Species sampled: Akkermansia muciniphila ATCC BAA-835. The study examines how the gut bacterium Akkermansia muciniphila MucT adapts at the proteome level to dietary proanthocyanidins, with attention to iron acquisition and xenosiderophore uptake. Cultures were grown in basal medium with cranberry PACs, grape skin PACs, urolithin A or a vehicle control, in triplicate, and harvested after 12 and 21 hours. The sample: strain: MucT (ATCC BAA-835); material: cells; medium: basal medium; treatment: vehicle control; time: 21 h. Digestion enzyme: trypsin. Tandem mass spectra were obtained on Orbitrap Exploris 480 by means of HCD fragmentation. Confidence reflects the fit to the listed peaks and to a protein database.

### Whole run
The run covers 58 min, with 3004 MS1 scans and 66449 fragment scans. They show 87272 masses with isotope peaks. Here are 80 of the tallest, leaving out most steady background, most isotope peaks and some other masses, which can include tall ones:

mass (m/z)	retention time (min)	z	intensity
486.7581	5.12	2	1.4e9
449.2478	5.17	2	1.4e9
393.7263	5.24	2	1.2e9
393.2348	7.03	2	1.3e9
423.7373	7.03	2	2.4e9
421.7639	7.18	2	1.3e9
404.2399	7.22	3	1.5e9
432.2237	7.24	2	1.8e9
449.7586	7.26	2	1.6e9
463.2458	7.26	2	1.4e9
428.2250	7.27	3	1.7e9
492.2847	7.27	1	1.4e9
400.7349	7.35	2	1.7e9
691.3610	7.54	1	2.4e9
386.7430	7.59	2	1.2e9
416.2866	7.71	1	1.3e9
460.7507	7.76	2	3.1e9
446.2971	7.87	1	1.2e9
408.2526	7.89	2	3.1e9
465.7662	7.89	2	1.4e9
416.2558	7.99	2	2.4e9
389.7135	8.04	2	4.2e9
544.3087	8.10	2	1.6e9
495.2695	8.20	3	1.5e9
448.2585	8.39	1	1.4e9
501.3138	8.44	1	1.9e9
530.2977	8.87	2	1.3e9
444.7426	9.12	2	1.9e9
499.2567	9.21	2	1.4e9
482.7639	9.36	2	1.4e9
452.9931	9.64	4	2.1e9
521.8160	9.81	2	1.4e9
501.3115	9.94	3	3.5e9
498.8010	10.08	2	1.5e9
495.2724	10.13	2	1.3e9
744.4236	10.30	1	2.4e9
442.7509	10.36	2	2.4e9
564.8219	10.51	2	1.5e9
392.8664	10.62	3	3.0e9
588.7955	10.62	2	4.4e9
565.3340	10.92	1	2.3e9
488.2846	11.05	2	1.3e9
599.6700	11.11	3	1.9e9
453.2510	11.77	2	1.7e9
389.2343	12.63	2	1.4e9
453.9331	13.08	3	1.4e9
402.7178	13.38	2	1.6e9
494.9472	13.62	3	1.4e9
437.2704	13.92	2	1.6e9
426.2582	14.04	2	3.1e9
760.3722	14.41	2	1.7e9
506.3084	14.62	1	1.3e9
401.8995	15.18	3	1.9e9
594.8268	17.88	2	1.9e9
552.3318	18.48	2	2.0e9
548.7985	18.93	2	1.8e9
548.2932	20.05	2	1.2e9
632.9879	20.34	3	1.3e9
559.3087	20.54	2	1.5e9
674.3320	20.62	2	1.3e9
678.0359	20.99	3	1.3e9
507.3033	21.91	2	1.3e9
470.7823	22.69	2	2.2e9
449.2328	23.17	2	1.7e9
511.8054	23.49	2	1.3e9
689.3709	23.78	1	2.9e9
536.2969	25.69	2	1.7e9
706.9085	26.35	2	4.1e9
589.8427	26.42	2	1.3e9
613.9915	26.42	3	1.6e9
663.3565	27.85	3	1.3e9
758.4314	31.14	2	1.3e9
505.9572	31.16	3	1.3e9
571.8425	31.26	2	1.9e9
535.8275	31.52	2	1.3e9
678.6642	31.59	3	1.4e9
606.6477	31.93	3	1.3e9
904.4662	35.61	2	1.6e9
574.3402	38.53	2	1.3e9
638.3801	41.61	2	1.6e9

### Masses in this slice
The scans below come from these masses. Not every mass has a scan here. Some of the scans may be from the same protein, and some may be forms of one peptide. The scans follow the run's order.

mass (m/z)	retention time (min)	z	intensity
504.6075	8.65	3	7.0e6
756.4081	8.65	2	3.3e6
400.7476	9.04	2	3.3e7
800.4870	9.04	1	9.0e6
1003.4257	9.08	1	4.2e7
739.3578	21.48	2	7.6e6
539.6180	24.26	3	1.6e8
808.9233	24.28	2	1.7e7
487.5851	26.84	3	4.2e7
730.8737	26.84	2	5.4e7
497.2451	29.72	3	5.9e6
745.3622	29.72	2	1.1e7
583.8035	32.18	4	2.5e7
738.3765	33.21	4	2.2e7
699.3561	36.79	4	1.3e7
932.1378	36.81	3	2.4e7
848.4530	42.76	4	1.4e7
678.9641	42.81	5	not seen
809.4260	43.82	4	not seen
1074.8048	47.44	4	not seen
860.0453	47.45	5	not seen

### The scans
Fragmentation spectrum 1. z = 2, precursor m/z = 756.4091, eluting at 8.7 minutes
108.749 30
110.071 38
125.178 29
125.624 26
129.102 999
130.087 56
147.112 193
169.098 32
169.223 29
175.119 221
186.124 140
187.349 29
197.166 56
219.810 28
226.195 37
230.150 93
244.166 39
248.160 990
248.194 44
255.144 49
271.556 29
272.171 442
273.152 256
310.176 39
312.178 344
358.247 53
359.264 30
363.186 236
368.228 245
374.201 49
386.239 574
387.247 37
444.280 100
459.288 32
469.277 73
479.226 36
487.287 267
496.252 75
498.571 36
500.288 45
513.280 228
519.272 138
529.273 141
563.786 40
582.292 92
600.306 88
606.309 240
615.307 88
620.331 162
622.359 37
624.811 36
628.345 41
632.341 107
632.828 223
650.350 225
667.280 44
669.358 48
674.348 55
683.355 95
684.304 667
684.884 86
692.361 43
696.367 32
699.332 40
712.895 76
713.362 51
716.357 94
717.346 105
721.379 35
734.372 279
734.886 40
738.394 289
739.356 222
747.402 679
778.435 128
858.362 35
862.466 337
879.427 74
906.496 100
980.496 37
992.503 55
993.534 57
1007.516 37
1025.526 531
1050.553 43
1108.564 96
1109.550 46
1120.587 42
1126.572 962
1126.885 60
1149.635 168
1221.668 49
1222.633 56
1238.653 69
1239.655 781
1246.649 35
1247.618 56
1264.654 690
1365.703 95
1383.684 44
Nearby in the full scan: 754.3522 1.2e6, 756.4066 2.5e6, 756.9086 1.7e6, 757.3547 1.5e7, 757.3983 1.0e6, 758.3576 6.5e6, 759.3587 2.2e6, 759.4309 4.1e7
Assignments:
- y1-H2O, 129.102
- y1-NH3, 130.087
- y1, 147.112
- int. GK, 186.124
- y2-H2O, 230.150
- y2, 248.160
- b3-H2O, 255.144
- b3, 273.152
- a4, 358.247
- y3, 363.186
- b4-H2O, 368.228
- b4, 386.239
- a5, 459.288
- b5-H2O, 469.277
- b5, 487.287
- y5, 519.272
- y10^2+, 563.786
- y6, 606.309
- y11^2+, 620.331
- a6, 622.359
- b6-H2O, 632.341
- b12^2+, 632.828
- b6, 650.350
- b13-H2O^2+, 674.348
- b13^2+, 683.355
- y13^2+, 712.895
- y7-H2O, 716.357
- y7-NH3, 717.346
- y7, 734.372
- precursor-H2O^2+, 747.402
- b7, 778.435
- y8, 862.466
- b8, 906.496
- b9, 993.534
- y9-H2O, 1007.516
- y9, 1025.526
- b10, 1050.553
- y10-H2O, 1108.564
- y10-NH3, 1109.550
- y10, 1126.572
- b11, 1149.635
- y11-NH3, 1222.633
- y11, 1239.655
- b12-H2O, 1246.649
- b12-NH3, 1247.618
- b12, 1264.654
- b13, 1365.703
Best match: SGKLTYKQSGVDTK
Match probability: 99%
Other possibilities: none
Protein: Phosphoribosylformylglycinamidine cyclo-ligase (Amuc_0457, B2UNI3)

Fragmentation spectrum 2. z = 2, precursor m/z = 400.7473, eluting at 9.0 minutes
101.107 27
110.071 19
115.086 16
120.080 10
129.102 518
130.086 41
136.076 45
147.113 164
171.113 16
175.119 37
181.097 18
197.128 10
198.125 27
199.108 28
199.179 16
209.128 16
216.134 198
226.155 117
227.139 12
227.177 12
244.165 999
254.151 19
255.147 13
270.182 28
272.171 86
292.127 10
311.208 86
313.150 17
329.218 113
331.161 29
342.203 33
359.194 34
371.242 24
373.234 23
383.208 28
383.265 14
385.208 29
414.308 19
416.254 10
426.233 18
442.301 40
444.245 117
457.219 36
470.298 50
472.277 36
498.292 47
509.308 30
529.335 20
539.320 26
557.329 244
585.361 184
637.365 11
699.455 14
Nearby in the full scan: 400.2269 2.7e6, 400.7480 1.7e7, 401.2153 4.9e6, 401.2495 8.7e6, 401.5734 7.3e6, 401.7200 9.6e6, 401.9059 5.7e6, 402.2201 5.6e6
Assignments:
- imm. K, 101.107
- y1-H2O, 129.102
- y1-NH3, 130.086
- y1, 147.113
- b2-H2O, 198.125
- b2-NH3, 199.108
- int. LI-CO, 199.179
- b2, 216.134
- y2-H2O, 226.155
- y2-NH3, 227.139
- int. LI, 227.177
- y2, 244.165
- b3-H2O, 311.208
- b3, 329.218
- int. LID, 342.203
- y3, 359.194
- a4, 414.308
- b4, 442.301
- int. KLID, 470.298
- y4, 472.277
- a5, 529.335
- b5-H2O, 539.320
- b5, 557.329
- y5, 585.361
Best match: SKLIDPK
Match probability: 99%
Other possibilities: none
Protein: Phosphoribosylformylglycinamidine cyclo-ligase (Amuc_0457, B2UNI3)

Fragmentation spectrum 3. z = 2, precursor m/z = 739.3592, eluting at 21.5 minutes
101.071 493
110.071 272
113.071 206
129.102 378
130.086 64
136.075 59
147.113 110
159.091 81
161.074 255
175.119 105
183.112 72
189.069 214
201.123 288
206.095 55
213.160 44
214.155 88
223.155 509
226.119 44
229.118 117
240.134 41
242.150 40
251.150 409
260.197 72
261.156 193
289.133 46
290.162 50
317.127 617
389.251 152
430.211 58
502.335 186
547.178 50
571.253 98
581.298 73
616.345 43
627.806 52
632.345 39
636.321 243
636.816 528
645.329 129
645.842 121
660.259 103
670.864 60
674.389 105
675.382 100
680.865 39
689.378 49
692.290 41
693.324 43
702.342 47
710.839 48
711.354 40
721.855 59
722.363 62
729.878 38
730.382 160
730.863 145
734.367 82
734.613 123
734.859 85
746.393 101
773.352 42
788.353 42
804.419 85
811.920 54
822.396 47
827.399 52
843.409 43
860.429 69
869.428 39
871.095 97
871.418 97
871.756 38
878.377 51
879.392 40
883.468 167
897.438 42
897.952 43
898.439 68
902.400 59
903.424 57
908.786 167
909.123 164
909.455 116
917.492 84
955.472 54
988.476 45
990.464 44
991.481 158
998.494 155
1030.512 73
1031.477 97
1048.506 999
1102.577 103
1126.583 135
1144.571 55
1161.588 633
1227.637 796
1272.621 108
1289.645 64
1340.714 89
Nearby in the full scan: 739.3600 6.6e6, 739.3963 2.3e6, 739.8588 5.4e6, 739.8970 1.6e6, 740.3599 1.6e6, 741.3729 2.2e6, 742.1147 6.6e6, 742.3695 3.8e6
Assignments: no ion series assigned
Best match: unassigned

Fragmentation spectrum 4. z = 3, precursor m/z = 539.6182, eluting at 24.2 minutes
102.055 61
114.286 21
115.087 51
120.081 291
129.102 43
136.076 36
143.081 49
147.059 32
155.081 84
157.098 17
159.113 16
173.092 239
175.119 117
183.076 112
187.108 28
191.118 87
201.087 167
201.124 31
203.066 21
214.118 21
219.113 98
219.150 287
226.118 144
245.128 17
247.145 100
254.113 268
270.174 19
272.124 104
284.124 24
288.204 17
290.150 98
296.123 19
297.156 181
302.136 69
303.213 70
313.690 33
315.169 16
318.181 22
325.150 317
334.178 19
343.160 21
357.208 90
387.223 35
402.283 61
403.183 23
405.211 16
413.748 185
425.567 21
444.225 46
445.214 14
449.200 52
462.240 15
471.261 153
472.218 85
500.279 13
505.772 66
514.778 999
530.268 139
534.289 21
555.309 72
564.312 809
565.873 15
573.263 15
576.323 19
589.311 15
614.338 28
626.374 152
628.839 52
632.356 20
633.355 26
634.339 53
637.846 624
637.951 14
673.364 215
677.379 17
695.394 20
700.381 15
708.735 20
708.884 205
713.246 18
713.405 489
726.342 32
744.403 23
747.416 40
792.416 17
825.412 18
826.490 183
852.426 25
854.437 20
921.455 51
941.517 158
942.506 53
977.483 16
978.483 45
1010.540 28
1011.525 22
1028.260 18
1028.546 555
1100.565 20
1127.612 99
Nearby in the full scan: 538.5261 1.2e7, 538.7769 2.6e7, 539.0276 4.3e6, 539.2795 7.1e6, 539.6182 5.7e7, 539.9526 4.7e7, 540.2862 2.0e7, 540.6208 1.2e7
Assignments:
- a1, 102.055
- int. AA-CO, 115.087
- imm. F, 120.081
- int. AA, 143.081
- int. VS-CO, 159.113
- a2, 173.092
- y1, 175.119
- b2-H2O, 183.076
- int. VS, 187.108
- int. AF-CO, 191.118
- b2, 201.087
- int. IS, 201.124
- int. SD, 203.066
- int. AAA, 214.118
- int. AF, 219.113
- int. FV-CO, 219.150
- int. FV, 247.145
- b3-H2O, 254.113
- y4^2+, 270.174
- b3, 272.124
- int. VSD-H2O, 284.124
- int. AAF, 290.150
- int. VSD, 302.136
- y2, 303.213
- y5^2+, 313.690
- a4, 315.169
- int. AFV, 318.181
- b4-H2O, 325.150
- int. FVS, 334.178
- b4, 343.160
- y6^2+, 357.208
- y3, 402.283
- int. SDIS, 403.183
- int. AFVS, 405.211
- y7^2+, 413.748
- int. FVSD, 449.200
- y8^2+, 471.261
- b5-H2O, 472.218
- y9-H2O^2+, 505.772
- y9^2+, 514.778
- y10-H2O^2+, 555.309
- y10^2+, 564.312
- y5, 626.374
- y11-H2O^2+, 628.839
- y11^2+, 637.846
- y12^2+, 673.364
- y6-H2O, 695.394
- y13^2+, 708.884
- y6, 713.405
- y14^2+, 744.403
- y7, 826.490
- y8, 941.517
- y9-H2O, 1010.540
- y9-NH3, 1011.525
- y9, 1028.546
- y10, 1127.612
Best match: EAAAFVSDISSHVKR
Match probability: 99%
Other possibilities: none
Protein: Phosphoribosylformylglycinamidine cyclo-ligase (Amuc_0457, B2UNI3)

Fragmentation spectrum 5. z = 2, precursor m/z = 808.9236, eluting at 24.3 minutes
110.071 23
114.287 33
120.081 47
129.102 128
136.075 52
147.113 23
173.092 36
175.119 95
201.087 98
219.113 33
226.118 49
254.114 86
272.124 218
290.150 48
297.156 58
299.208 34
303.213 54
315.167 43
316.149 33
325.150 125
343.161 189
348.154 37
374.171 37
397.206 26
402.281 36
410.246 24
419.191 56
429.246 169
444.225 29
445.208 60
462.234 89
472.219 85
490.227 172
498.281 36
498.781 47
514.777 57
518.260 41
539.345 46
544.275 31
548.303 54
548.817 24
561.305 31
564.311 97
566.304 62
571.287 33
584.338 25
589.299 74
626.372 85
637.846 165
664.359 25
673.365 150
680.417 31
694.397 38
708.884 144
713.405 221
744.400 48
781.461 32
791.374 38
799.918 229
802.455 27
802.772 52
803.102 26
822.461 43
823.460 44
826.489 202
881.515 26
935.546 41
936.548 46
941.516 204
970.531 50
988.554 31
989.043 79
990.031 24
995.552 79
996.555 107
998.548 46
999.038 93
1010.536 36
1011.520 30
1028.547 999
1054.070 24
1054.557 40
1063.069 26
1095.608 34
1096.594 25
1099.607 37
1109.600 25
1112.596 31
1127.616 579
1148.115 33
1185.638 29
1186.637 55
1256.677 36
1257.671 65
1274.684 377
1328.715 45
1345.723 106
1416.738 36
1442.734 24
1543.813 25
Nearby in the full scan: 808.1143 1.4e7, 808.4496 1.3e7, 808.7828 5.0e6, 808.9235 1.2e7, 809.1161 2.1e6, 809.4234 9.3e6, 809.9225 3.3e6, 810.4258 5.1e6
Same neutral mass as scan 4, in a different charge state and at about the same time. Recurring here: scan 4's y9, y9^2+, y10, y10^2+, y11^2+, y12^2+, y13^2+ and y14^2+.
Assignments:
- imm. H, 110.071
- imm. F, 120.081
- a2, 173.092
- y1, 175.119
- b2, 201.087
- int. AF, 219.113
- b3-H2O, 254.114
- b3, 272.124
- int. AAF, 290.150
- y2, 303.213
- a4, 315.167
- int. SDI, 316.149
- b4-H2O, 325.150
- b4, 343.161
- y3, 402.281
- a5, 462.234
- b5-H2O, 472.219
- b5, 490.227
- y9^2+, 514.777
- y4, 539.345
- a6, 561.305
- y10^2+, 564.311
- b6-H2O, 571.287
- b6, 589.299
- y5, 626.372
- y11^2+, 637.846
- y12-H2O^2+, 664.359
- y12^2+, 673.365
- y13^2+, 708.884
- y6, 713.405
- y14^2+, 744.400
- precursor-H2O^2+, 799.918
- y7, 826.489
- y8, 941.516
- y9-H2O, 1010.536
- y9-NH3, 1011.520
- y9, 1028.547
- y10-H2O, 1109.600
- y10, 1127.616
- y11-H2O, 1256.677
- y11, 1274.684
- y12, 1345.723
- b14, 1442.734
Best match: EAAAFVSDISSHVKR
Match probability: 99%
Other possibilities: none
Protein: Phosphoribosylformylglycinamidine cyclo-ligase (Amuc_0457, B2UNI3)
Probably co-isolated: KAVQGPVTVDVAASYLQKHPNAK [z=3] - y1 147.113, b3 299.208, y4 429.246, y5 566.304, y6 694.397, b8 781.461, y7 822.461, y8 935.546, b10 995.552, y10 1185.638

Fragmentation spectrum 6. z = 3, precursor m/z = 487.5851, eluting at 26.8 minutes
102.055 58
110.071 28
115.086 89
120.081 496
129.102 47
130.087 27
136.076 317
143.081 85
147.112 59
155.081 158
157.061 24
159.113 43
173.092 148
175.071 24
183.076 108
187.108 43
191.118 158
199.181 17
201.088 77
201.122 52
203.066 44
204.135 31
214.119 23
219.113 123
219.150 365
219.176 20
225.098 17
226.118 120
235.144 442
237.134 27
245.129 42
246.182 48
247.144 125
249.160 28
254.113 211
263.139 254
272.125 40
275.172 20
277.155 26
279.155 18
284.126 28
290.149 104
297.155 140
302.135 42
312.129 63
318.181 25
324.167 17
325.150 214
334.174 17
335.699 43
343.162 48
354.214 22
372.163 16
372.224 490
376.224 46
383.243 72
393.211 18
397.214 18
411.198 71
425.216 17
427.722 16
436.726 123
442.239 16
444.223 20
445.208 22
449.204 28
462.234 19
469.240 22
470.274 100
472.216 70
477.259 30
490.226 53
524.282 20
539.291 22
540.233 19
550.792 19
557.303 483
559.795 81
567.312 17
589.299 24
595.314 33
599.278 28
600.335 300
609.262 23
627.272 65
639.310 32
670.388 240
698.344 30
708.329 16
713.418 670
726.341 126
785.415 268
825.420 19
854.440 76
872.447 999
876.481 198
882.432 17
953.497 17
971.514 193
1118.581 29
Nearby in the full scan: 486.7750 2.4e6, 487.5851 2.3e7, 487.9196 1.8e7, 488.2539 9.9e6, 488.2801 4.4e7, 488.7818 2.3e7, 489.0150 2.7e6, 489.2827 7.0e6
Against scan 5, the neutral mass is about 156.10 Da lighter. Recurring here: scan 5's b2, b3, b4, b5 and b6. Moved by the same mass: scan 5's y2 to 147.112 (y1 here), y3 to 246.182 (y2 here), y4 to 383.243 (y3 here), y5 to 470.274 (y4 here), y6 to 557.303 (y5 here).
Assignments:
- a1, 102.055
- imm. H, 110.071
- int. AA-CO, 115.086
- imm. F, 120.081
- y1-H2O, 129.102
- y1-NH3, 130.087
- int. AA, 143.081
- y1, 147.112
- int. SS-H2O, 157.061
- int. VS-CO, 159.113
- a2, 173.092
- int. SS, 175.071
- b2-H2O, 183.076
- int. VS, 187.108
- int. AF-CO, 191.118
- b2, 201.088
- int. IS, 201.122
- int. SD, 203.066
- int. AAA, 214.119
- int. AF, 219.113
- int. FV-CO, 219.150
- int. SH, 225.098
- int. HV, 237.134
- y2, 246.182
- int. FV, 247.144
- b3-H2O, 254.113
- b3, 272.125
- y5^2+, 279.155
- int. VSD-H2O, 284.126
- int. AAF, 290.149
- int. VSD, 302.135
- int. SSH, 312.129
- int. AFV, 318.181
- int. SHV, 324.167
- b4-H2O, 325.150
- int. FVS, 334.174
- y6^2+, 335.699
- b4, 343.162
- y3, 383.243
- y7^2+, 393.211
- y11^3+, 397.214
- int. SSHV, 411.198
- int. ISSH, 425.216
- y8-H2O^2+, 427.722
- y8^2+, 436.726
- int. FVSD, 449.204
- a5, 462.234
- y4, 470.274
- b5-H2O, 472.216
- y9-H2O^2+, 477.259
- b5, 490.226
- y5-H2O, 539.291
- y10-H2O^2+, 550.792
- y5, 557.303
- y10^2+, 559.795
- b6, 589.299
- y11^2+, 595.314
- b12-H2O^2+, 599.278
- y6, 670.388
- y7, 785.415
- y8-H2O, 854.440
- y8, 872.447
- y9-H2O, 953.497
- y9, 971.514
- y10, 1118.581
Best match: EAAAFVSDISSHVK
Match probability: 99%
Other possibilities: none
Protein: Phosphoribosylformylglycinamidine cyclo-ligase (Amuc_0457, B2UNI3)
Probably co-isolated: VYLLDPAGK [z=2] - y2 204.135, b2 263.139, y3 275.172, y4 372.224, b3 376.224, y6 600.335, y7 713.418, y8 876.481

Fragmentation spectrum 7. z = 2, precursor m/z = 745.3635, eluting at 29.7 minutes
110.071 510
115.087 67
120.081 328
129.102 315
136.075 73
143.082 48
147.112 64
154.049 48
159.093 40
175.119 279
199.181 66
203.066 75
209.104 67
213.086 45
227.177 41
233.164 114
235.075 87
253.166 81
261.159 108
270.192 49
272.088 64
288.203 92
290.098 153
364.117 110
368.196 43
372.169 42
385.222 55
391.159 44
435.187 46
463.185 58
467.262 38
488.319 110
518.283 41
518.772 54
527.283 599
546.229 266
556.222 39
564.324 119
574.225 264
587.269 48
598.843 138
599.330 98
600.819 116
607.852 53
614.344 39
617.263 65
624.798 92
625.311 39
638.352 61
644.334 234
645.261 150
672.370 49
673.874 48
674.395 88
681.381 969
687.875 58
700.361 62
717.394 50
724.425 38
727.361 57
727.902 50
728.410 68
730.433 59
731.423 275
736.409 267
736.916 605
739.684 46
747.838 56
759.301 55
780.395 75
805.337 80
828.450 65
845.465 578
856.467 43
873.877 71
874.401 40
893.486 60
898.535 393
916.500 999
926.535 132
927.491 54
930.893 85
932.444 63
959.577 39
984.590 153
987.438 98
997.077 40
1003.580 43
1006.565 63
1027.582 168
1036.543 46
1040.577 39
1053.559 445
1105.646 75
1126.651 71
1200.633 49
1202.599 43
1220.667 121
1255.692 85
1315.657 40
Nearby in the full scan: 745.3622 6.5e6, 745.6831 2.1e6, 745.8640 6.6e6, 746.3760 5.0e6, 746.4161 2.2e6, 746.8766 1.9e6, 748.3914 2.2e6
Assignments:
- imm. H, 110.071
- imm. F, 120.081
- imm. W, 159.093
- y1, 175.119
- int. LI-CO, 199.181
- b2, 203.066
- int. HA, 209.104
- int. LI, 227.177
- y2-H2O, 270.192
- b3-H2O, 272.088
- y2, 288.203
- b3, 290.098
- int. SFH, 372.169
- y4, 488.319
- y9-H2O^2+, 518.283
- y9-NH3^2+, 518.772
- y9^2+, 527.283
- a5, 546.229
- b5, 574.225
- y10^2+, 600.819
- y11^2+, 644.334
- b6, 645.261
- y5, 674.395
- y6, 731.423
- b7, 759.301
- y7, 845.465
- y8, 916.500
- y9-NH3, 1036.543
- y9, 1053.559
- y10, 1200.633
Best match: SDSFHANGWSLIR
Match probability: 99%
Other possibilities: none
Protein: Phosphoribosylformylglycinamidine cyclo-ligase (Amuc_0457, B2UNI3)

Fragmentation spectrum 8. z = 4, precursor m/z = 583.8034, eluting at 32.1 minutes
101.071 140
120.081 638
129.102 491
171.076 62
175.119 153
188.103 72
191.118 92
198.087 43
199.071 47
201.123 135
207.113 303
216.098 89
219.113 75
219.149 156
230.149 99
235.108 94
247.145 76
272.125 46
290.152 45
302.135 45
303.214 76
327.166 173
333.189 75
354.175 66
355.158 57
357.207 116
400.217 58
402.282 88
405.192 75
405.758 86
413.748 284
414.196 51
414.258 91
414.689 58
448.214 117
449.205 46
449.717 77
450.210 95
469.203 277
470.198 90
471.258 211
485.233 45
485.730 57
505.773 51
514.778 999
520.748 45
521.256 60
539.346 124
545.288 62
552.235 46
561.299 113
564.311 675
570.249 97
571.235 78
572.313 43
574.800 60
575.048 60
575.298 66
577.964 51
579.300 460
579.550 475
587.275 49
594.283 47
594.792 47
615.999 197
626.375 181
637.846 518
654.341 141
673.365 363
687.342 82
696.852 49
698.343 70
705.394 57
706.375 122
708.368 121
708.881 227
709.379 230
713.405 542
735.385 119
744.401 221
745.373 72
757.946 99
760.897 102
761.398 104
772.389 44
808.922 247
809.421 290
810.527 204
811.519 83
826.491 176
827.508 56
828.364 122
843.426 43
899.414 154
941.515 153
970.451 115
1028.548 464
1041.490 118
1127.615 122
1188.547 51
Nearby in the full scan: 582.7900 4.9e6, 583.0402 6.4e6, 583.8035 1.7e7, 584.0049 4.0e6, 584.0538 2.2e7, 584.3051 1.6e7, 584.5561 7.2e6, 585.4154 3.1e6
Against scan 4, this peptide measures about 715.35 Da heavier. Shared peaks include that scan's y9, y9^2+, y10, y10^2+, y11^2+, y12^2+, y13^2+ and y14^2+.
Assignments:
- a1, 101.071
- imm. F, 120.081
- y1, 175.119
- a2, 188.103
- int. AF-CO, 191.118
- b2-H2O, 198.087
- b2-NH3, 199.071
- int. IS, 201.123
- b2, 216.098
- int. AF, 219.113
- int. FV-CO, 219.149
- int. TK, 230.149
- int. FV, 247.145
- int. GVD, 272.125
- int. AAF, 290.152
- int. VSD, 302.135
- y2, 303.214
- b4-H2O, 354.175
- b4-NH3, 355.158
- y6^2+, 357.207
- int. KEAA, 400.217
- y3, 402.282
- y7^2+, 413.748
- b8-H2O^2+, 414.196
- b8-NH3^2+, 414.689
- int. FVSD, 449.205
- b9-H2O^2+, 449.717
- b9-NH3^2+, 450.210
- b5-H2O, 469.203
- y8^2+, 471.258
- b10-H2O^2+, 485.233
- b10-NH3^2+, 485.730
- y9-H2O^2+, 505.773
- y9^2+, 514.778
- y4, 539.346
- y10^2+, 564.311
- b6-H2O, 570.249
- b6-NH3, 571.235
- precursor-H2O^4+, 579.300
- precursor-NH3^4+, 579.550
- b12-H2O^2+, 594.283
- y17^3+, 615.999
- y5, 626.375
- y11^2+, 637.846
- y18^3+, 654.341
- y12^2+, 673.365
- b14-H2O^2+, 687.342
- b7-H2O, 698.343
- y20^3+, 706.375
- y13^2+, 708.881
- y13^2+ M+1, 709.379
- y6, 713.405
- y21^3+, 735.385
- y14^2+, 744.401
- y15^2+, 808.922
- y15^2+ M+1, 809.421
- y7, 826.491
- b9-NH3, 899.414
- y8, 941.515
- b10-NH3, 970.451
- y9, 1028.548
- b11-NH3, 1041.490
- y10, 1127.615
- b12-NH3, 1188.547
Best match: QSGVDTKEAAAFVSDISSHVKR
Match probability: 99%
Other possibilities: none
Protein: Phosphoribosylformylglycinamidine cyclo-ligase (Amuc_0457, B2UNI3)
Probably co-isolated: DLKDKGPWTFIDASR [z=3] - y3 333.189, y4 448.214, y5 561.299, y6 708.368

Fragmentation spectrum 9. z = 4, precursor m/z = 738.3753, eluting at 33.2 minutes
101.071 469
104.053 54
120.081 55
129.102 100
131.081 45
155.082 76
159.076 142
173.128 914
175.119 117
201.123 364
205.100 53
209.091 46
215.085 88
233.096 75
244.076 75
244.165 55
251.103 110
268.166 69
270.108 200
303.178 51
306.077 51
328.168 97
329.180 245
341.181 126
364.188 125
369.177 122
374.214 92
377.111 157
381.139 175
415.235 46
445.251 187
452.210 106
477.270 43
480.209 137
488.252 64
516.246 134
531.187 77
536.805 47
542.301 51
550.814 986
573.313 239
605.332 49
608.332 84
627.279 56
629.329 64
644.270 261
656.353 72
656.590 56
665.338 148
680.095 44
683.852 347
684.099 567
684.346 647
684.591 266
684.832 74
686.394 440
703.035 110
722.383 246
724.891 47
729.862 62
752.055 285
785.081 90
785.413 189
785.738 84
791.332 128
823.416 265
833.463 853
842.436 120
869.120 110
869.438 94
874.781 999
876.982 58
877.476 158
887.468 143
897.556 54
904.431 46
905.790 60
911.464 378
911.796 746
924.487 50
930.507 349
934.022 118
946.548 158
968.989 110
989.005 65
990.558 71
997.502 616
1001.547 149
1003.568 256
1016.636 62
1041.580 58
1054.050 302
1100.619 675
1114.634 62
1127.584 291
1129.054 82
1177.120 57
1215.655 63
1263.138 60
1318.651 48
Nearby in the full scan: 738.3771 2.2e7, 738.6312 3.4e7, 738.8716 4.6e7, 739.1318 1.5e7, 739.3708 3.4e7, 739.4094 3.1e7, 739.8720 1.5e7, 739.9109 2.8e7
Assignments:
- imm. Q, 101.071
- imm. F, 120.081
- a2, 173.128
- y1, 175.119
- b2, 201.123
- int. PGD, 270.108
- b3, 329.180
- int. PGDV, 369.177
- int. PGDVF, 516.246
- y9^2+, 536.805
- y10^2+, 605.332
- int. PGDVFI, 629.329
- y17^3+, 665.338
- y18^3+, 703.035
- y12^2+, 722.383
- y19^3+, 752.055
- y20^3+, 785.081
- y20^3+ M+1, 785.413
- y14^2+, 823.416
- y22^3+, 842.436
- y23^3+, 874.781
- y15^2+, 887.468
- y16^2+, 968.989
- y17-NH3^2+, 989.005
- y17^2+, 997.502
- y8, 1001.547
- y18^2+, 1054.050
- y19^2+, 1127.584
- y20^2+, 1177.120
- y22^2+, 1263.138
Best match: TVQPGDVFIGYKSDSFHANGWSLIRR
Match probability: 90%
Other possibilities: none
Protein: Phosphoribosylformylglycinamidine cyclo-ligase (Amuc_0457, B2UNI3)
Probably co-isolated: ASCDPGLFLQAAQR [z=2] - b2 159.076, y2 303.178, y3 374.214, b4 377.111, y4 445.251, b6 531.187, y5 573.313, b7 644.270, y6 686.394, y7 833.463, y8 946.548, y9 1003.568, y10 1100.619, y11 1215.655, y12 1318.651

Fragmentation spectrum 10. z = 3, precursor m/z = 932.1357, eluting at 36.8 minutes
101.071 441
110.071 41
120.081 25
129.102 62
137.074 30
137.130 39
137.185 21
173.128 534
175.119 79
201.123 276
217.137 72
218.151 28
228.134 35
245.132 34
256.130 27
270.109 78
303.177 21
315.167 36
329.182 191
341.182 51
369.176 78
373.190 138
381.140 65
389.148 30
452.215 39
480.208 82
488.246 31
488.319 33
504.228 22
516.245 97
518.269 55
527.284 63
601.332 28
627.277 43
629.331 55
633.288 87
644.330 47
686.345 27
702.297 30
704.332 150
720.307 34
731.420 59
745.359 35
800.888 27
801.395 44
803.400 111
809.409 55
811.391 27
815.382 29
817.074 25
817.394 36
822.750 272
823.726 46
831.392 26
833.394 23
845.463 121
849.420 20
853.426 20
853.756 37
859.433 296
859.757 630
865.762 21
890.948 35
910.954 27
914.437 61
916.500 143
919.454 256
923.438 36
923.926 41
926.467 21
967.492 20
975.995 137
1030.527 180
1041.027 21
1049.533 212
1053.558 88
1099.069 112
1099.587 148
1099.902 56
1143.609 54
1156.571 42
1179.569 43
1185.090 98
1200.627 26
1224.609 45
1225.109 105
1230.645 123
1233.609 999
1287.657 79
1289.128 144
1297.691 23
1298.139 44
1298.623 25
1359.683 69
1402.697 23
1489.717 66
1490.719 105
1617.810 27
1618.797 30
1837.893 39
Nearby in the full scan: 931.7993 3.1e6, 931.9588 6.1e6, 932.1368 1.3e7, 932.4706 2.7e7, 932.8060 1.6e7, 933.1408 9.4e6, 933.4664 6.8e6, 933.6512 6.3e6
Relative to scan 9, this peptide measures about 156.09 Da lighter. The peaks in common include scan 9's b2, b3 and y1. Shifted by that mass, divided by the ion's charge: that scan's y8 to 845.463 (y7 here), y10^2+ to 527.284 (y9^2+ here), y12^2+ to 644.330 (y11^2+ here), y14^2+ to 745.359 (y13^2+ here), y15^2+ to 809.409 (y14^2+ here).
Assignments:
- imm. Q, 101.071
- imm. H, 110.071
- imm. F, 120.081
- a2, 173.128
- y1, 175.119
- b2, 201.123
- int. VQ, 228.134
- int. PGD, 270.109
- b3, 329.182
- int. PGDV, 369.176
- y4, 488.319
- int. PGDVF, 516.245
- y9^2+, 527.284
- int. PGDVFI, 629.331
- y11^2+, 644.330
- y6, 731.420
- y13^2+, 745.359
- y14-NH3^2+, 800.888
- y14-NH3^2+ M+1, 801.395
- y14^2+, 809.409
- y22^3+, 822.750
- y7, 845.463
- y15^2+, 890.948
- y8, 916.500
- y16^2+, 919.454
- precursor-NH3^3+, 926.467
- y17-NH3^2+, 967.492
- y17^2+, 975.995
- y18-NH3^2+, 1041.027
- y18^2+, 1049.533
- y9, 1053.558
- y19^2+, 1099.069
- y20^2+, 1156.571
- y21^2+, 1185.090
- y10, 1200.627
- y22-H2O^2+, 1224.609
- y22-NH3^2+, 1225.109
- y22^2+, 1233.609
- y11, 1287.657
- y23-NH3^2+, 1289.128
- y12, 1402.697
- y13, 1489.717
- b14-NH3, 1490.719
- y14, 1617.810
- y16, 1837.893
Best match: TVQPGDVFIGYKSDSFHANGWSLIR
Match probability: 99%
Other possibilities: none
Protein: Phosphoribosylformylglycinamidine cyclo-ligase (Amuc_0457, B2UNI3)
Probably co-isolated: MIQMESLVQVADNTGAR [z=2] - b2 245.132, y3 303.177, b3 373.190, b4 504.228, y5 518.269, y7 704.332, b6 720.307, y8 803.400, b7 833.394, y10 1030.527, y11 1143.609, y12 1230.645, y13 1359.683

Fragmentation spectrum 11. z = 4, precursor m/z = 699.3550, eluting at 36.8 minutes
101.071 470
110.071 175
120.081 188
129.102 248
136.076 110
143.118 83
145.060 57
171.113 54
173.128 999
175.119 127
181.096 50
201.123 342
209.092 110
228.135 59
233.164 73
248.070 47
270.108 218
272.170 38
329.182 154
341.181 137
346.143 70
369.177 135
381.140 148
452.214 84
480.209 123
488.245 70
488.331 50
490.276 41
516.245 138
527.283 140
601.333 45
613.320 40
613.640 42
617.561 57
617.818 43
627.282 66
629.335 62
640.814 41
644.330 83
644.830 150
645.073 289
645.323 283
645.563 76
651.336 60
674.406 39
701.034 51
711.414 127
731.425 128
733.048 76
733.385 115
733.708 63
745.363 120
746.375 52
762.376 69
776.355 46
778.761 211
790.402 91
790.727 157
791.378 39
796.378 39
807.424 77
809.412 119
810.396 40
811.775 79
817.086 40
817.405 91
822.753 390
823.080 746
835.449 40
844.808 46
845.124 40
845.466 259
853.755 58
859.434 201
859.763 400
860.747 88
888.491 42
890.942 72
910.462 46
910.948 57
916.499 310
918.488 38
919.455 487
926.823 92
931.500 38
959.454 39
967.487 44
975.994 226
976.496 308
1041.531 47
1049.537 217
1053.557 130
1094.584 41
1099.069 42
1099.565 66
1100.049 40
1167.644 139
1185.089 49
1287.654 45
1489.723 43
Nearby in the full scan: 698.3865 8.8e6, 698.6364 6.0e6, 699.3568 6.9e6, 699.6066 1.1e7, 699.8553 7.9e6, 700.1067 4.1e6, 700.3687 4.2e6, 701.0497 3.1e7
The same neutral mass as scan 10, at another charge and at about the same time. Shared peaks include that scan's y14^2+, y15^2+, y16^2+, y17^2+, y18^2+, y19^2+, y21^2+ and y22^3+.
Assignments:
- imm. Q, 101.071
- imm. H, 110.071
- imm. F, 120.081
- imm. Y, 136.076
- int. IG-CO, 143.118
- int. IG, 171.113
- a2, 173.128
- y1, 175.119
- b2, 201.123
- int. VQ, 228.135
- int. PGD, 270.108
- b3, 329.182
- int. PGDV, 369.177
- int. PGDVF, 516.245
- y9^2+, 527.283
- y11^2+, 644.330
- b12-NH3^2+, 644.830
- y5, 674.406
- y6, 731.425
- y19^3+, 733.048
- y19^3+ M+1, 733.385
- y13^2+, 745.363
- y21^3+, 790.402
- y14^2+, 809.412
- y22^3+, 822.753
- y22^3+ M+1, 823.080
- y7, 845.466
- y15^2+, 890.942
- y16-H2O^2+, 910.462
- y16-NH3^2+, 910.948
- y8, 916.499
- y16^2+, 919.455
- y17-NH3^2+, 967.487
- y17^2+, 975.994
- y17^2+ M+1, 976.496
- y18^2+, 1049.537
- y9, 1053.557
- y19^2+, 1099.069
- y19^2+ M+1, 1099.565
- y21^2+, 1185.089
- y11, 1287.654
- y13, 1489.723
Best match: TVQPGDVFIGYKSDSFHANGWSLIR
Match probability: 99%
Other possibilities: none
Protein: Phosphoribosylformylglycinamidine cyclo-ligase (Amuc_0457, B2UNI3)

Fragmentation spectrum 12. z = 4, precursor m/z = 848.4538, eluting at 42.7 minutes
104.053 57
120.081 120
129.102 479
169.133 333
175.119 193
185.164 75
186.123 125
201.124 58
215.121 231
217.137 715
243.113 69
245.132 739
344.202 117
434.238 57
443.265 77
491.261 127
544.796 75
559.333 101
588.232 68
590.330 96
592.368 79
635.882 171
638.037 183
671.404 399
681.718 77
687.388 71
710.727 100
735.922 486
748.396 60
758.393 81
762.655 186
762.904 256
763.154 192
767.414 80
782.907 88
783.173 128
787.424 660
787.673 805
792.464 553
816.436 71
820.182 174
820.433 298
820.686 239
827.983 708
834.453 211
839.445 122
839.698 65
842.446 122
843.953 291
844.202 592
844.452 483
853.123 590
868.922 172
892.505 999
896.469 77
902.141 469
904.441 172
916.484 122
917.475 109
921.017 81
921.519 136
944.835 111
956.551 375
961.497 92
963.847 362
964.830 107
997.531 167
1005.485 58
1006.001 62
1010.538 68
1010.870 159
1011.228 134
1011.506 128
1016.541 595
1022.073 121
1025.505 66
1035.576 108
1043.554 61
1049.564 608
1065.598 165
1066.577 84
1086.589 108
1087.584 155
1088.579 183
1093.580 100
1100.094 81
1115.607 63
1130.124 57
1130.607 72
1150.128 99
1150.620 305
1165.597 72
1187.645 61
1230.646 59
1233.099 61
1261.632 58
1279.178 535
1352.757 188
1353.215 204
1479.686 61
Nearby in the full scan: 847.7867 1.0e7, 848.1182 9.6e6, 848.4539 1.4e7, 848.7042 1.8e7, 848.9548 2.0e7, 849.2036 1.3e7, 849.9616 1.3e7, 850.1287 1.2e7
Assignments:
- imm. M, 104.053
- imm. F, 120.081
- y1, 175.119
- int. GK, 186.123
- int. VT, 201.124
- a2, 217.137
- b2, 245.132
- b3, 344.202
- int. TGKF, 434.238
- y11^2+, 592.368
- y12^2+, 635.882
- y18^3+, 638.037
- y13^2+, 671.404
- y19^3+, 681.718
- b7, 687.388
- y20^3+, 710.727
- y14^2+, 735.922
- y29^4+, 762.655
- y29^4+ M+1, 762.904
- y29^4+ M+2, 763.154
- y30^4+, 787.424
- y30^4+ M+1, 787.673
- y15^2+, 792.464
- b8-H2O, 816.436
- y31^4+, 820.182
- y31^4+ M+1, 820.433
- y31^4+ M+2, 820.686
- y16^2+, 827.983
- b8, 834.453
- precursor-H2O^4+, 843.953
- precursor-NH3^4+, 844.202
- precursor-NH3^4+ M+1, 844.452
- y24^3+, 853.123
- b16^2+, 868.922
- y17^2+, 892.505
- y25^3+, 902.141
- b17^2+, 904.441
- y26^3+, 944.835
- y18^2+, 956.551
- y27^3+, 963.847
- y28^3+, 997.531
- y29^3+, 1016.541
- y19^2+, 1022.073
- b19^2+, 1025.505
- y30^3+, 1049.564
- y20^2+, 1065.598
- y21^2+, 1130.124
- y23^2+, 1230.646
- b12, 1261.632
- y24^2+, 1279.178
- b14, 1479.686
Best match: LMVGTGKFPSNESMKEALEASGAQIVTVALRR
Match probability: 99%
Other possibilities: none
Protein: Thiazole synthase (thiG, B2UQ18)

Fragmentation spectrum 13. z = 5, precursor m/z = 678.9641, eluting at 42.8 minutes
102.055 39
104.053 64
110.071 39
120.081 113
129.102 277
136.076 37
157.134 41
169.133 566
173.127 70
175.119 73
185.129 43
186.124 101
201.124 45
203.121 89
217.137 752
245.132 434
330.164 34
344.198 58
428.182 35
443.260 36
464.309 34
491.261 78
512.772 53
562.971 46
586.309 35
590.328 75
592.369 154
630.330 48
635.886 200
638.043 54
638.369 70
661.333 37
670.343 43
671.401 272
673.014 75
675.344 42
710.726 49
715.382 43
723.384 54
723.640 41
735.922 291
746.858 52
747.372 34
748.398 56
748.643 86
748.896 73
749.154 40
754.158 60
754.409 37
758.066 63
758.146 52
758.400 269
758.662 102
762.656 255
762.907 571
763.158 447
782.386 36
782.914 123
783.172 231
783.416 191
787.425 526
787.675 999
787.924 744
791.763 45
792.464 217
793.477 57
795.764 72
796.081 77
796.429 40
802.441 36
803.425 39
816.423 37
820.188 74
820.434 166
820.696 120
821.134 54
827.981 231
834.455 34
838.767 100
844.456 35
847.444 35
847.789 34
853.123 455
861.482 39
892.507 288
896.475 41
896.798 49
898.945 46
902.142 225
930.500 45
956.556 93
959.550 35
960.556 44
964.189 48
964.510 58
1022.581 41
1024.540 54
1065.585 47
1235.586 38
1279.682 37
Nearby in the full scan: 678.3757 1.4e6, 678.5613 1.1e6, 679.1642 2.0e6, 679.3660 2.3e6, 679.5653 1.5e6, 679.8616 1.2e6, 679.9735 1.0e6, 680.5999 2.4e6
The same neutral mass as scan 12, at another charge and at about the same time. The peaks in common include scan 12's y16^2+, y17^2+, y18^2+, y18^3+, y20^2+, y20^3+, y24^3+ and y25^3+.
Assignments:
- imm. E, 102.055
- imm. M, 104.053
- imm. F, 120.081
- y1, 175.119
- a2, 217.137
- b2, 245.132
- b3, 344.198
- y8^2+, 464.309
- y11^2+, 592.369
- y12^2+, 635.886
- y18^3+, 638.043
- y13^2+, 671.401
- y20^3+, 710.726
- y14^2+, 735.922
- y22^3+, 791.763
- y15^2+, 792.464
- y16^2+, 827.981
- b8, 834.455
- y24^3+, 853.123
- y17^2+, 892.507
- y25^3+, 902.142
- y18^2+, 956.556
- y20^2+, 1065.585
Best match: LMVGTGKFPSNESMKEALEASGAQIVTVALRR
Match probability: 99%
Other possibilities: none
Protein: Thiazole synthase (thiG, B2UQ18)

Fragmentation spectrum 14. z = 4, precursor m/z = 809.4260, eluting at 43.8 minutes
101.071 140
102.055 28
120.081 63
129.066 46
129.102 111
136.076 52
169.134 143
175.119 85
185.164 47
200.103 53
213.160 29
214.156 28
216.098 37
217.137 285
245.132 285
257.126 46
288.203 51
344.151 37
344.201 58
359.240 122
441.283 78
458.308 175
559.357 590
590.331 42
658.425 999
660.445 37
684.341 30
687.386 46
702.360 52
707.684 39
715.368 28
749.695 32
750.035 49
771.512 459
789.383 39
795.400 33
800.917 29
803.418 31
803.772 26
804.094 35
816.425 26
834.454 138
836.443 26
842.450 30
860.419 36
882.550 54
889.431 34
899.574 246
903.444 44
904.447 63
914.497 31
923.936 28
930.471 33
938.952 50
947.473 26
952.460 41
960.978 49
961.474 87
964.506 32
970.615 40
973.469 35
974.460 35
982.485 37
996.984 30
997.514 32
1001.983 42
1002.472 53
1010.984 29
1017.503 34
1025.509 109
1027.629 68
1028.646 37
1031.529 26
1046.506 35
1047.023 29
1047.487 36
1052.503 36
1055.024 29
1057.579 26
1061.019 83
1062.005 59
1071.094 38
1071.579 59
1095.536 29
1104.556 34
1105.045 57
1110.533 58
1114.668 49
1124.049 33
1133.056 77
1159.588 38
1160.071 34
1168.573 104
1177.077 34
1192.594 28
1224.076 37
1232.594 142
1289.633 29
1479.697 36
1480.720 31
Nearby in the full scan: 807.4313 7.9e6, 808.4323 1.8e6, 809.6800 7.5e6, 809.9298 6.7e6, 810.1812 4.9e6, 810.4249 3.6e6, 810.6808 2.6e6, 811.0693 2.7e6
Against scan 13, this peptide measures about 156.11 Da lighter. The peaks in common include that scan's b2, b3, b8 and y1.
Assignments:
- imm. Q, 101.071
- imm. E, 102.055
- imm. F, 120.081
- int. GA, 129.066
- y1, 175.119
- int. IV-CO, 185.164
- int. AQ, 200.103
- int. IV, 213.160
- int. GTG, 216.098
- a2, 217.137
- b2, 245.132
- int. GAQ, 257.126
- y2, 288.203
- b3, 344.201
- y3, 359.240
- y4-NH3, 441.283
- y4, 458.308
- y5, 559.357
- y6, 658.425
- b7, 687.386
- b20^3+, 707.684
- y7, 771.512
- b15-H2O^2+, 795.400
- b8, 834.454
- b16-NH3^2+, 860.419
- y8-NH3, 882.550
- y8, 899.574
- b17^2+, 904.447
- b18-NH3^2+, 952.460
- b18^2+, 960.978
- b18^2+ M+1, 961.474
- y28^3+, 964.506
- y9, 970.615
- y29^3+, 997.514
- b19^2+, 1025.509
- y10, 1027.629
- b20-NH3^2+, 1052.503
- b20^2+, 1061.019
- b21-H2O^2+, 1095.536
- y11, 1114.668
- b22-H2O^2+, 1124.049
- b22^2+, 1133.056
- b23-NH3^2+, 1160.071
- b23^2+, 1168.573
- y23-NH3^2+, 1192.594
- b24-NH3^2+, 1224.076
- b24^2+, 1232.594
- b14, 1479.697
Best match: LMVGTGKFPSNESMKEALEASGAQIVTVALR
Match probability: 99%
Other possibilities: none
Protein: Thiazole synthase (thiG, B2UQ18)

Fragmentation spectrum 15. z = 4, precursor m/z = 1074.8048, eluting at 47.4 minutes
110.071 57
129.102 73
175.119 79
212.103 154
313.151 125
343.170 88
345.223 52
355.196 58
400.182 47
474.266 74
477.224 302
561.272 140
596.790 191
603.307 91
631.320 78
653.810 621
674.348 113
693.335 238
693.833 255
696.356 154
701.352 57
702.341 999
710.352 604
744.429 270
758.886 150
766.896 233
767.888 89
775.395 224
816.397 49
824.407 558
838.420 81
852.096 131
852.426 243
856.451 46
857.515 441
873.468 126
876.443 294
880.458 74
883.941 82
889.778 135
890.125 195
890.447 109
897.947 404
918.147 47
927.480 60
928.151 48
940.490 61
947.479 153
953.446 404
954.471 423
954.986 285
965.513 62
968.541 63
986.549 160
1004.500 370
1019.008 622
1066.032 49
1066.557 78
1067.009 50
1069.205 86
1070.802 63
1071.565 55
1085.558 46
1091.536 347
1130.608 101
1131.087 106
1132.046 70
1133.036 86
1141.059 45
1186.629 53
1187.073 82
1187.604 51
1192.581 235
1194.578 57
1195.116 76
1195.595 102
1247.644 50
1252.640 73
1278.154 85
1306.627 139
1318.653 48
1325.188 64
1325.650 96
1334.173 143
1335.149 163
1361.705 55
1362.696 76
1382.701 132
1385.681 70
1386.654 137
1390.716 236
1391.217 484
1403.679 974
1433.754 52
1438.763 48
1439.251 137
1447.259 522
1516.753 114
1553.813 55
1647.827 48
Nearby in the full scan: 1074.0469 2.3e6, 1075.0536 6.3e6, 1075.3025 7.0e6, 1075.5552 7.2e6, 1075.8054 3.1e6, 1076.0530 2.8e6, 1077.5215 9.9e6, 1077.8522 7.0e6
Assignments:
- imm. H, 110.071
- y1, 175.119
- int. PN, 212.103
- int. PNT, 313.151
- b3, 343.170
- y3, 345.223
- int. PEK, 355.196
- int. PNTS, 400.182
- y4, 474.266
- b9^2+, 477.224
- b11^2+, 561.272
- b12^2+, 596.790
- y5, 603.307
- b13^2+, 653.810
- y6, 674.348
- y14-H2O^2+, 693.335
- y14-NH3^2+, 693.833
- b7, 701.352
- y14^2+, 702.341
- b14^2+, 710.352
- int. PEKYLL, 744.429
- y15^2+, 758.886
- b15^2+, 766.896
- y7, 775.395
- b16^2+, 824.407
- b8, 838.420
- b23^3+, 852.096
- b23^3+ M+1, 852.426
- y8, 876.443
- b24^3+, 889.778
- b17^2+, 897.947
- b25^3+, 927.480
- y9, 947.479
- b9, 953.446
- b18^2+, 954.471
- y10, 1004.500
- b19^2+, 1019.008
- b29^3+, 1069.205
- y11, 1091.536
- y21^2+, 1130.608
- b21^2+, 1132.046
- b22-NH3^2+, 1187.604
- b12, 1192.581
- y22^2+, 1195.116
- b13, 1306.627
- y37^3+, 1318.653
- y24^2+, 1325.188
- b24-NH3^2+, 1325.650
- b24^2+, 1334.173
- y25^2+, 1382.701
- y14-H2O, 1385.681
- y14-NH3, 1386.654
- b25^2+, 1390.716
- b25^2+ M+1, 1391.217
- y14, 1403.679
- b26-NH3^2+, 1438.763
- y26^2+, 1439.251
- b26^2+, 1447.259
- y15, 1516.753
- b16, 1647.827
Best match: RADLTGSHDPAANILDFIEPEKYLLLPNTSGATTAEEAVR
Match probability: 99%
Other possibilities: none
Protein: Thiazole synthase (thiG, B2UQ18)

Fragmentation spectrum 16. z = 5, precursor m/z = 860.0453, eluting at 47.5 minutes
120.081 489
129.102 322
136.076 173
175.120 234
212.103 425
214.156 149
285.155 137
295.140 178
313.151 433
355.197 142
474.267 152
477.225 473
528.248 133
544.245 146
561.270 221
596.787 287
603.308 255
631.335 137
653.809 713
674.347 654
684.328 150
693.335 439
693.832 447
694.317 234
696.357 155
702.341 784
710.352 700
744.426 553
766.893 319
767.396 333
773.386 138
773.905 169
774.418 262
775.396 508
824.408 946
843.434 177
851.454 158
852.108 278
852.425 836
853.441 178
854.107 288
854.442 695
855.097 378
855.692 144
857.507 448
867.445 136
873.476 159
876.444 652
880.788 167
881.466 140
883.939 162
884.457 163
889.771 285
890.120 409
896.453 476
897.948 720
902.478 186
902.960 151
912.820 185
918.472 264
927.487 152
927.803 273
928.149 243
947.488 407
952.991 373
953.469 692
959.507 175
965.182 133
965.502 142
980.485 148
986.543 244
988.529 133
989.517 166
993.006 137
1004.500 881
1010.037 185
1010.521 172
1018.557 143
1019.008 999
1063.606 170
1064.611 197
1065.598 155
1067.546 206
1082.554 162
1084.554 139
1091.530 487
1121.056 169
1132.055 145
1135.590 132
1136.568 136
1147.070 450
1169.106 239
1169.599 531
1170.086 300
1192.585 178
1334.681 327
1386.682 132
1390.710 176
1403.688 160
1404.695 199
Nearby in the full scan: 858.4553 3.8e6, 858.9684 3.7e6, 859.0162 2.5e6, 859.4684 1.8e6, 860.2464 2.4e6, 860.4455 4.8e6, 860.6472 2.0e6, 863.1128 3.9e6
The same neutral mass as scan 15, at another charge and at about the same time. The peaks in common include scan 15's y6, y7, y8, y9, y10, y11, y14 and y14^2+.
Assignments:
- imm. F, 120.081
- imm. Y, 136.076
- y1, 175.120
- int. PN, 212.103
- int. PNT-H2O, 295.140
- int. PNT, 313.151
- int. PEK, 355.197
- y4, 474.267
- b9^2+, 477.225
- b11^2+, 561.270
- b12^2+, 596.787
- y5, 603.308
- b13^2+, 653.809
- y6, 674.347
- b7-NH3, 684.328
- y14-H2O^2+, 693.335
- y14-NH3^2+, 693.832
- y14^2+, 702.341
- b14^2+, 710.352
- int. PEKYLL, 744.426
- b15^2+, 766.893
- b15^2+ M+1, 767.396
- y7, 775.396
- b16^2+, 824.408
- y8, 876.444
- b17^2+, 897.948
- b25^3+, 927.487
- y9, 947.488
- b26^3+, 965.182
- y10, 1004.500
- b19^2+, 1019.008
- b20^2+, 1067.546
- y11, 1091.530
- b21^2+, 1132.055
- b12, 1192.585
- b25^2+, 1390.710
- y14, 1403.688
- y14 M+1, 1404.695
Best match: RADLTGSHDPAANILDFIEPEKYLLLPNTSGATTAEEAVR
Match probability: 98%
Other possibilities: none
Protein: Thiazole synthase (thiG, B2UQ18)

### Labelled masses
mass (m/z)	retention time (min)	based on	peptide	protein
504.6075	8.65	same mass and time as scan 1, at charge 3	SGKLTYKQSGVDTK	Phosphoribosylformylglycinamidine cyclo-ligase (B2UNI3)
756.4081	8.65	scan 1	SGKLTYKQSGVDTK	Phosphoribosylformylglycinamidine cyclo-ligase (B2UNI3)
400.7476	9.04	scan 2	SKLIDPK	Phosphoribosylformylglycinamidine cyclo-ligase (B2UNI3)
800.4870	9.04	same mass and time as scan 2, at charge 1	SKLIDPK	Phosphoribosylformylglycinamidine cyclo-ligase (B2UNI3)
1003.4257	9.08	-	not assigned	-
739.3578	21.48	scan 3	not assigned	-
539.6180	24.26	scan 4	EAAAFVSDISSHVKR	Phosphoribosylformylglycinamidine cyclo-ligase (B2UNI3)
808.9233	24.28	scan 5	EAAAFVSDISSHVKR	Phosphoribosylformylglycinamidine cyclo-ligase (B2UNI3)
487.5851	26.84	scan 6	EAAAFVSDISSHVK	Phosphoribosylformylglycinamidine cyclo-ligase (B2UNI3)
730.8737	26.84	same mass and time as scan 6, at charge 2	EAAAFVSDISSHVK	Phosphoribosylformylglycinamidine cyclo-ligase (B2UNI3)
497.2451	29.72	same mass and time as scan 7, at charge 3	SDSFHANGWSLIR	Phosphoribosylformylglycinamidine cyclo-ligase (B2UNI3)
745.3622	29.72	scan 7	SDSFHANGWSLIR	Phosphoribosylformylglycinamidine cyclo-ligase (B2UNI3)
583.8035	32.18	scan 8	QSGVDTKEAAAFVSDISSHVKR	Phosphoribosylformylglycinamidine cyclo-ligase (B2UNI3)
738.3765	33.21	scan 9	TVQPGDVFIGYKSDSFHANGWSLIRR	Phosphoribosylformylglycinamidine cyclo-ligase (B2UNI3)
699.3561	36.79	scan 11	TVQPGDVFIGYKSDSFHANGWSLIR	Phosphoribosylformylglycinamidine cyclo-ligase (B2UNI3)
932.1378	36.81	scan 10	TVQPGDVFIGYKSDSFHANGWSLIR	Phosphoribosylformylglycinamidine cyclo-ligase (B2UNI3)
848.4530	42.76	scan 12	LMVGTGKFPSNESMKEALEASGAQIVTVALRR	thiG
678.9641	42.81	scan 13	LMVGTGKFPSNESMKEALEASGAQIVTVALRR	thiG
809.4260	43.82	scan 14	LMVGTGKFPSNESMKEALEASGAQIVTVALR	thiG
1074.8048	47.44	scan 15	RADLTGSHDPAANILDFIEPEKYLLLPNTSGATTAEEAVR	thiG
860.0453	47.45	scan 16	RADLTGSHDPAANILDFIEPEKYLLLPNTSGATTAEEAVR	thiG

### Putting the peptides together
- Scans 1, 2, 4, 5, 6, 7, 8, 9, 10 and 11: 8 peptides of Phosphoribosylformylglycinamidine cyclo-ligase (Amuc_0457, B2UNI3). These scans cover residues 2-30 and 167-199 of its 333 residues.
- Scans 12, 13, 14, 15 and 16: 3 peptides of Thiazole synthase (thiG, B2UQ18). These scans cover residues 17-87 of its 260 residues.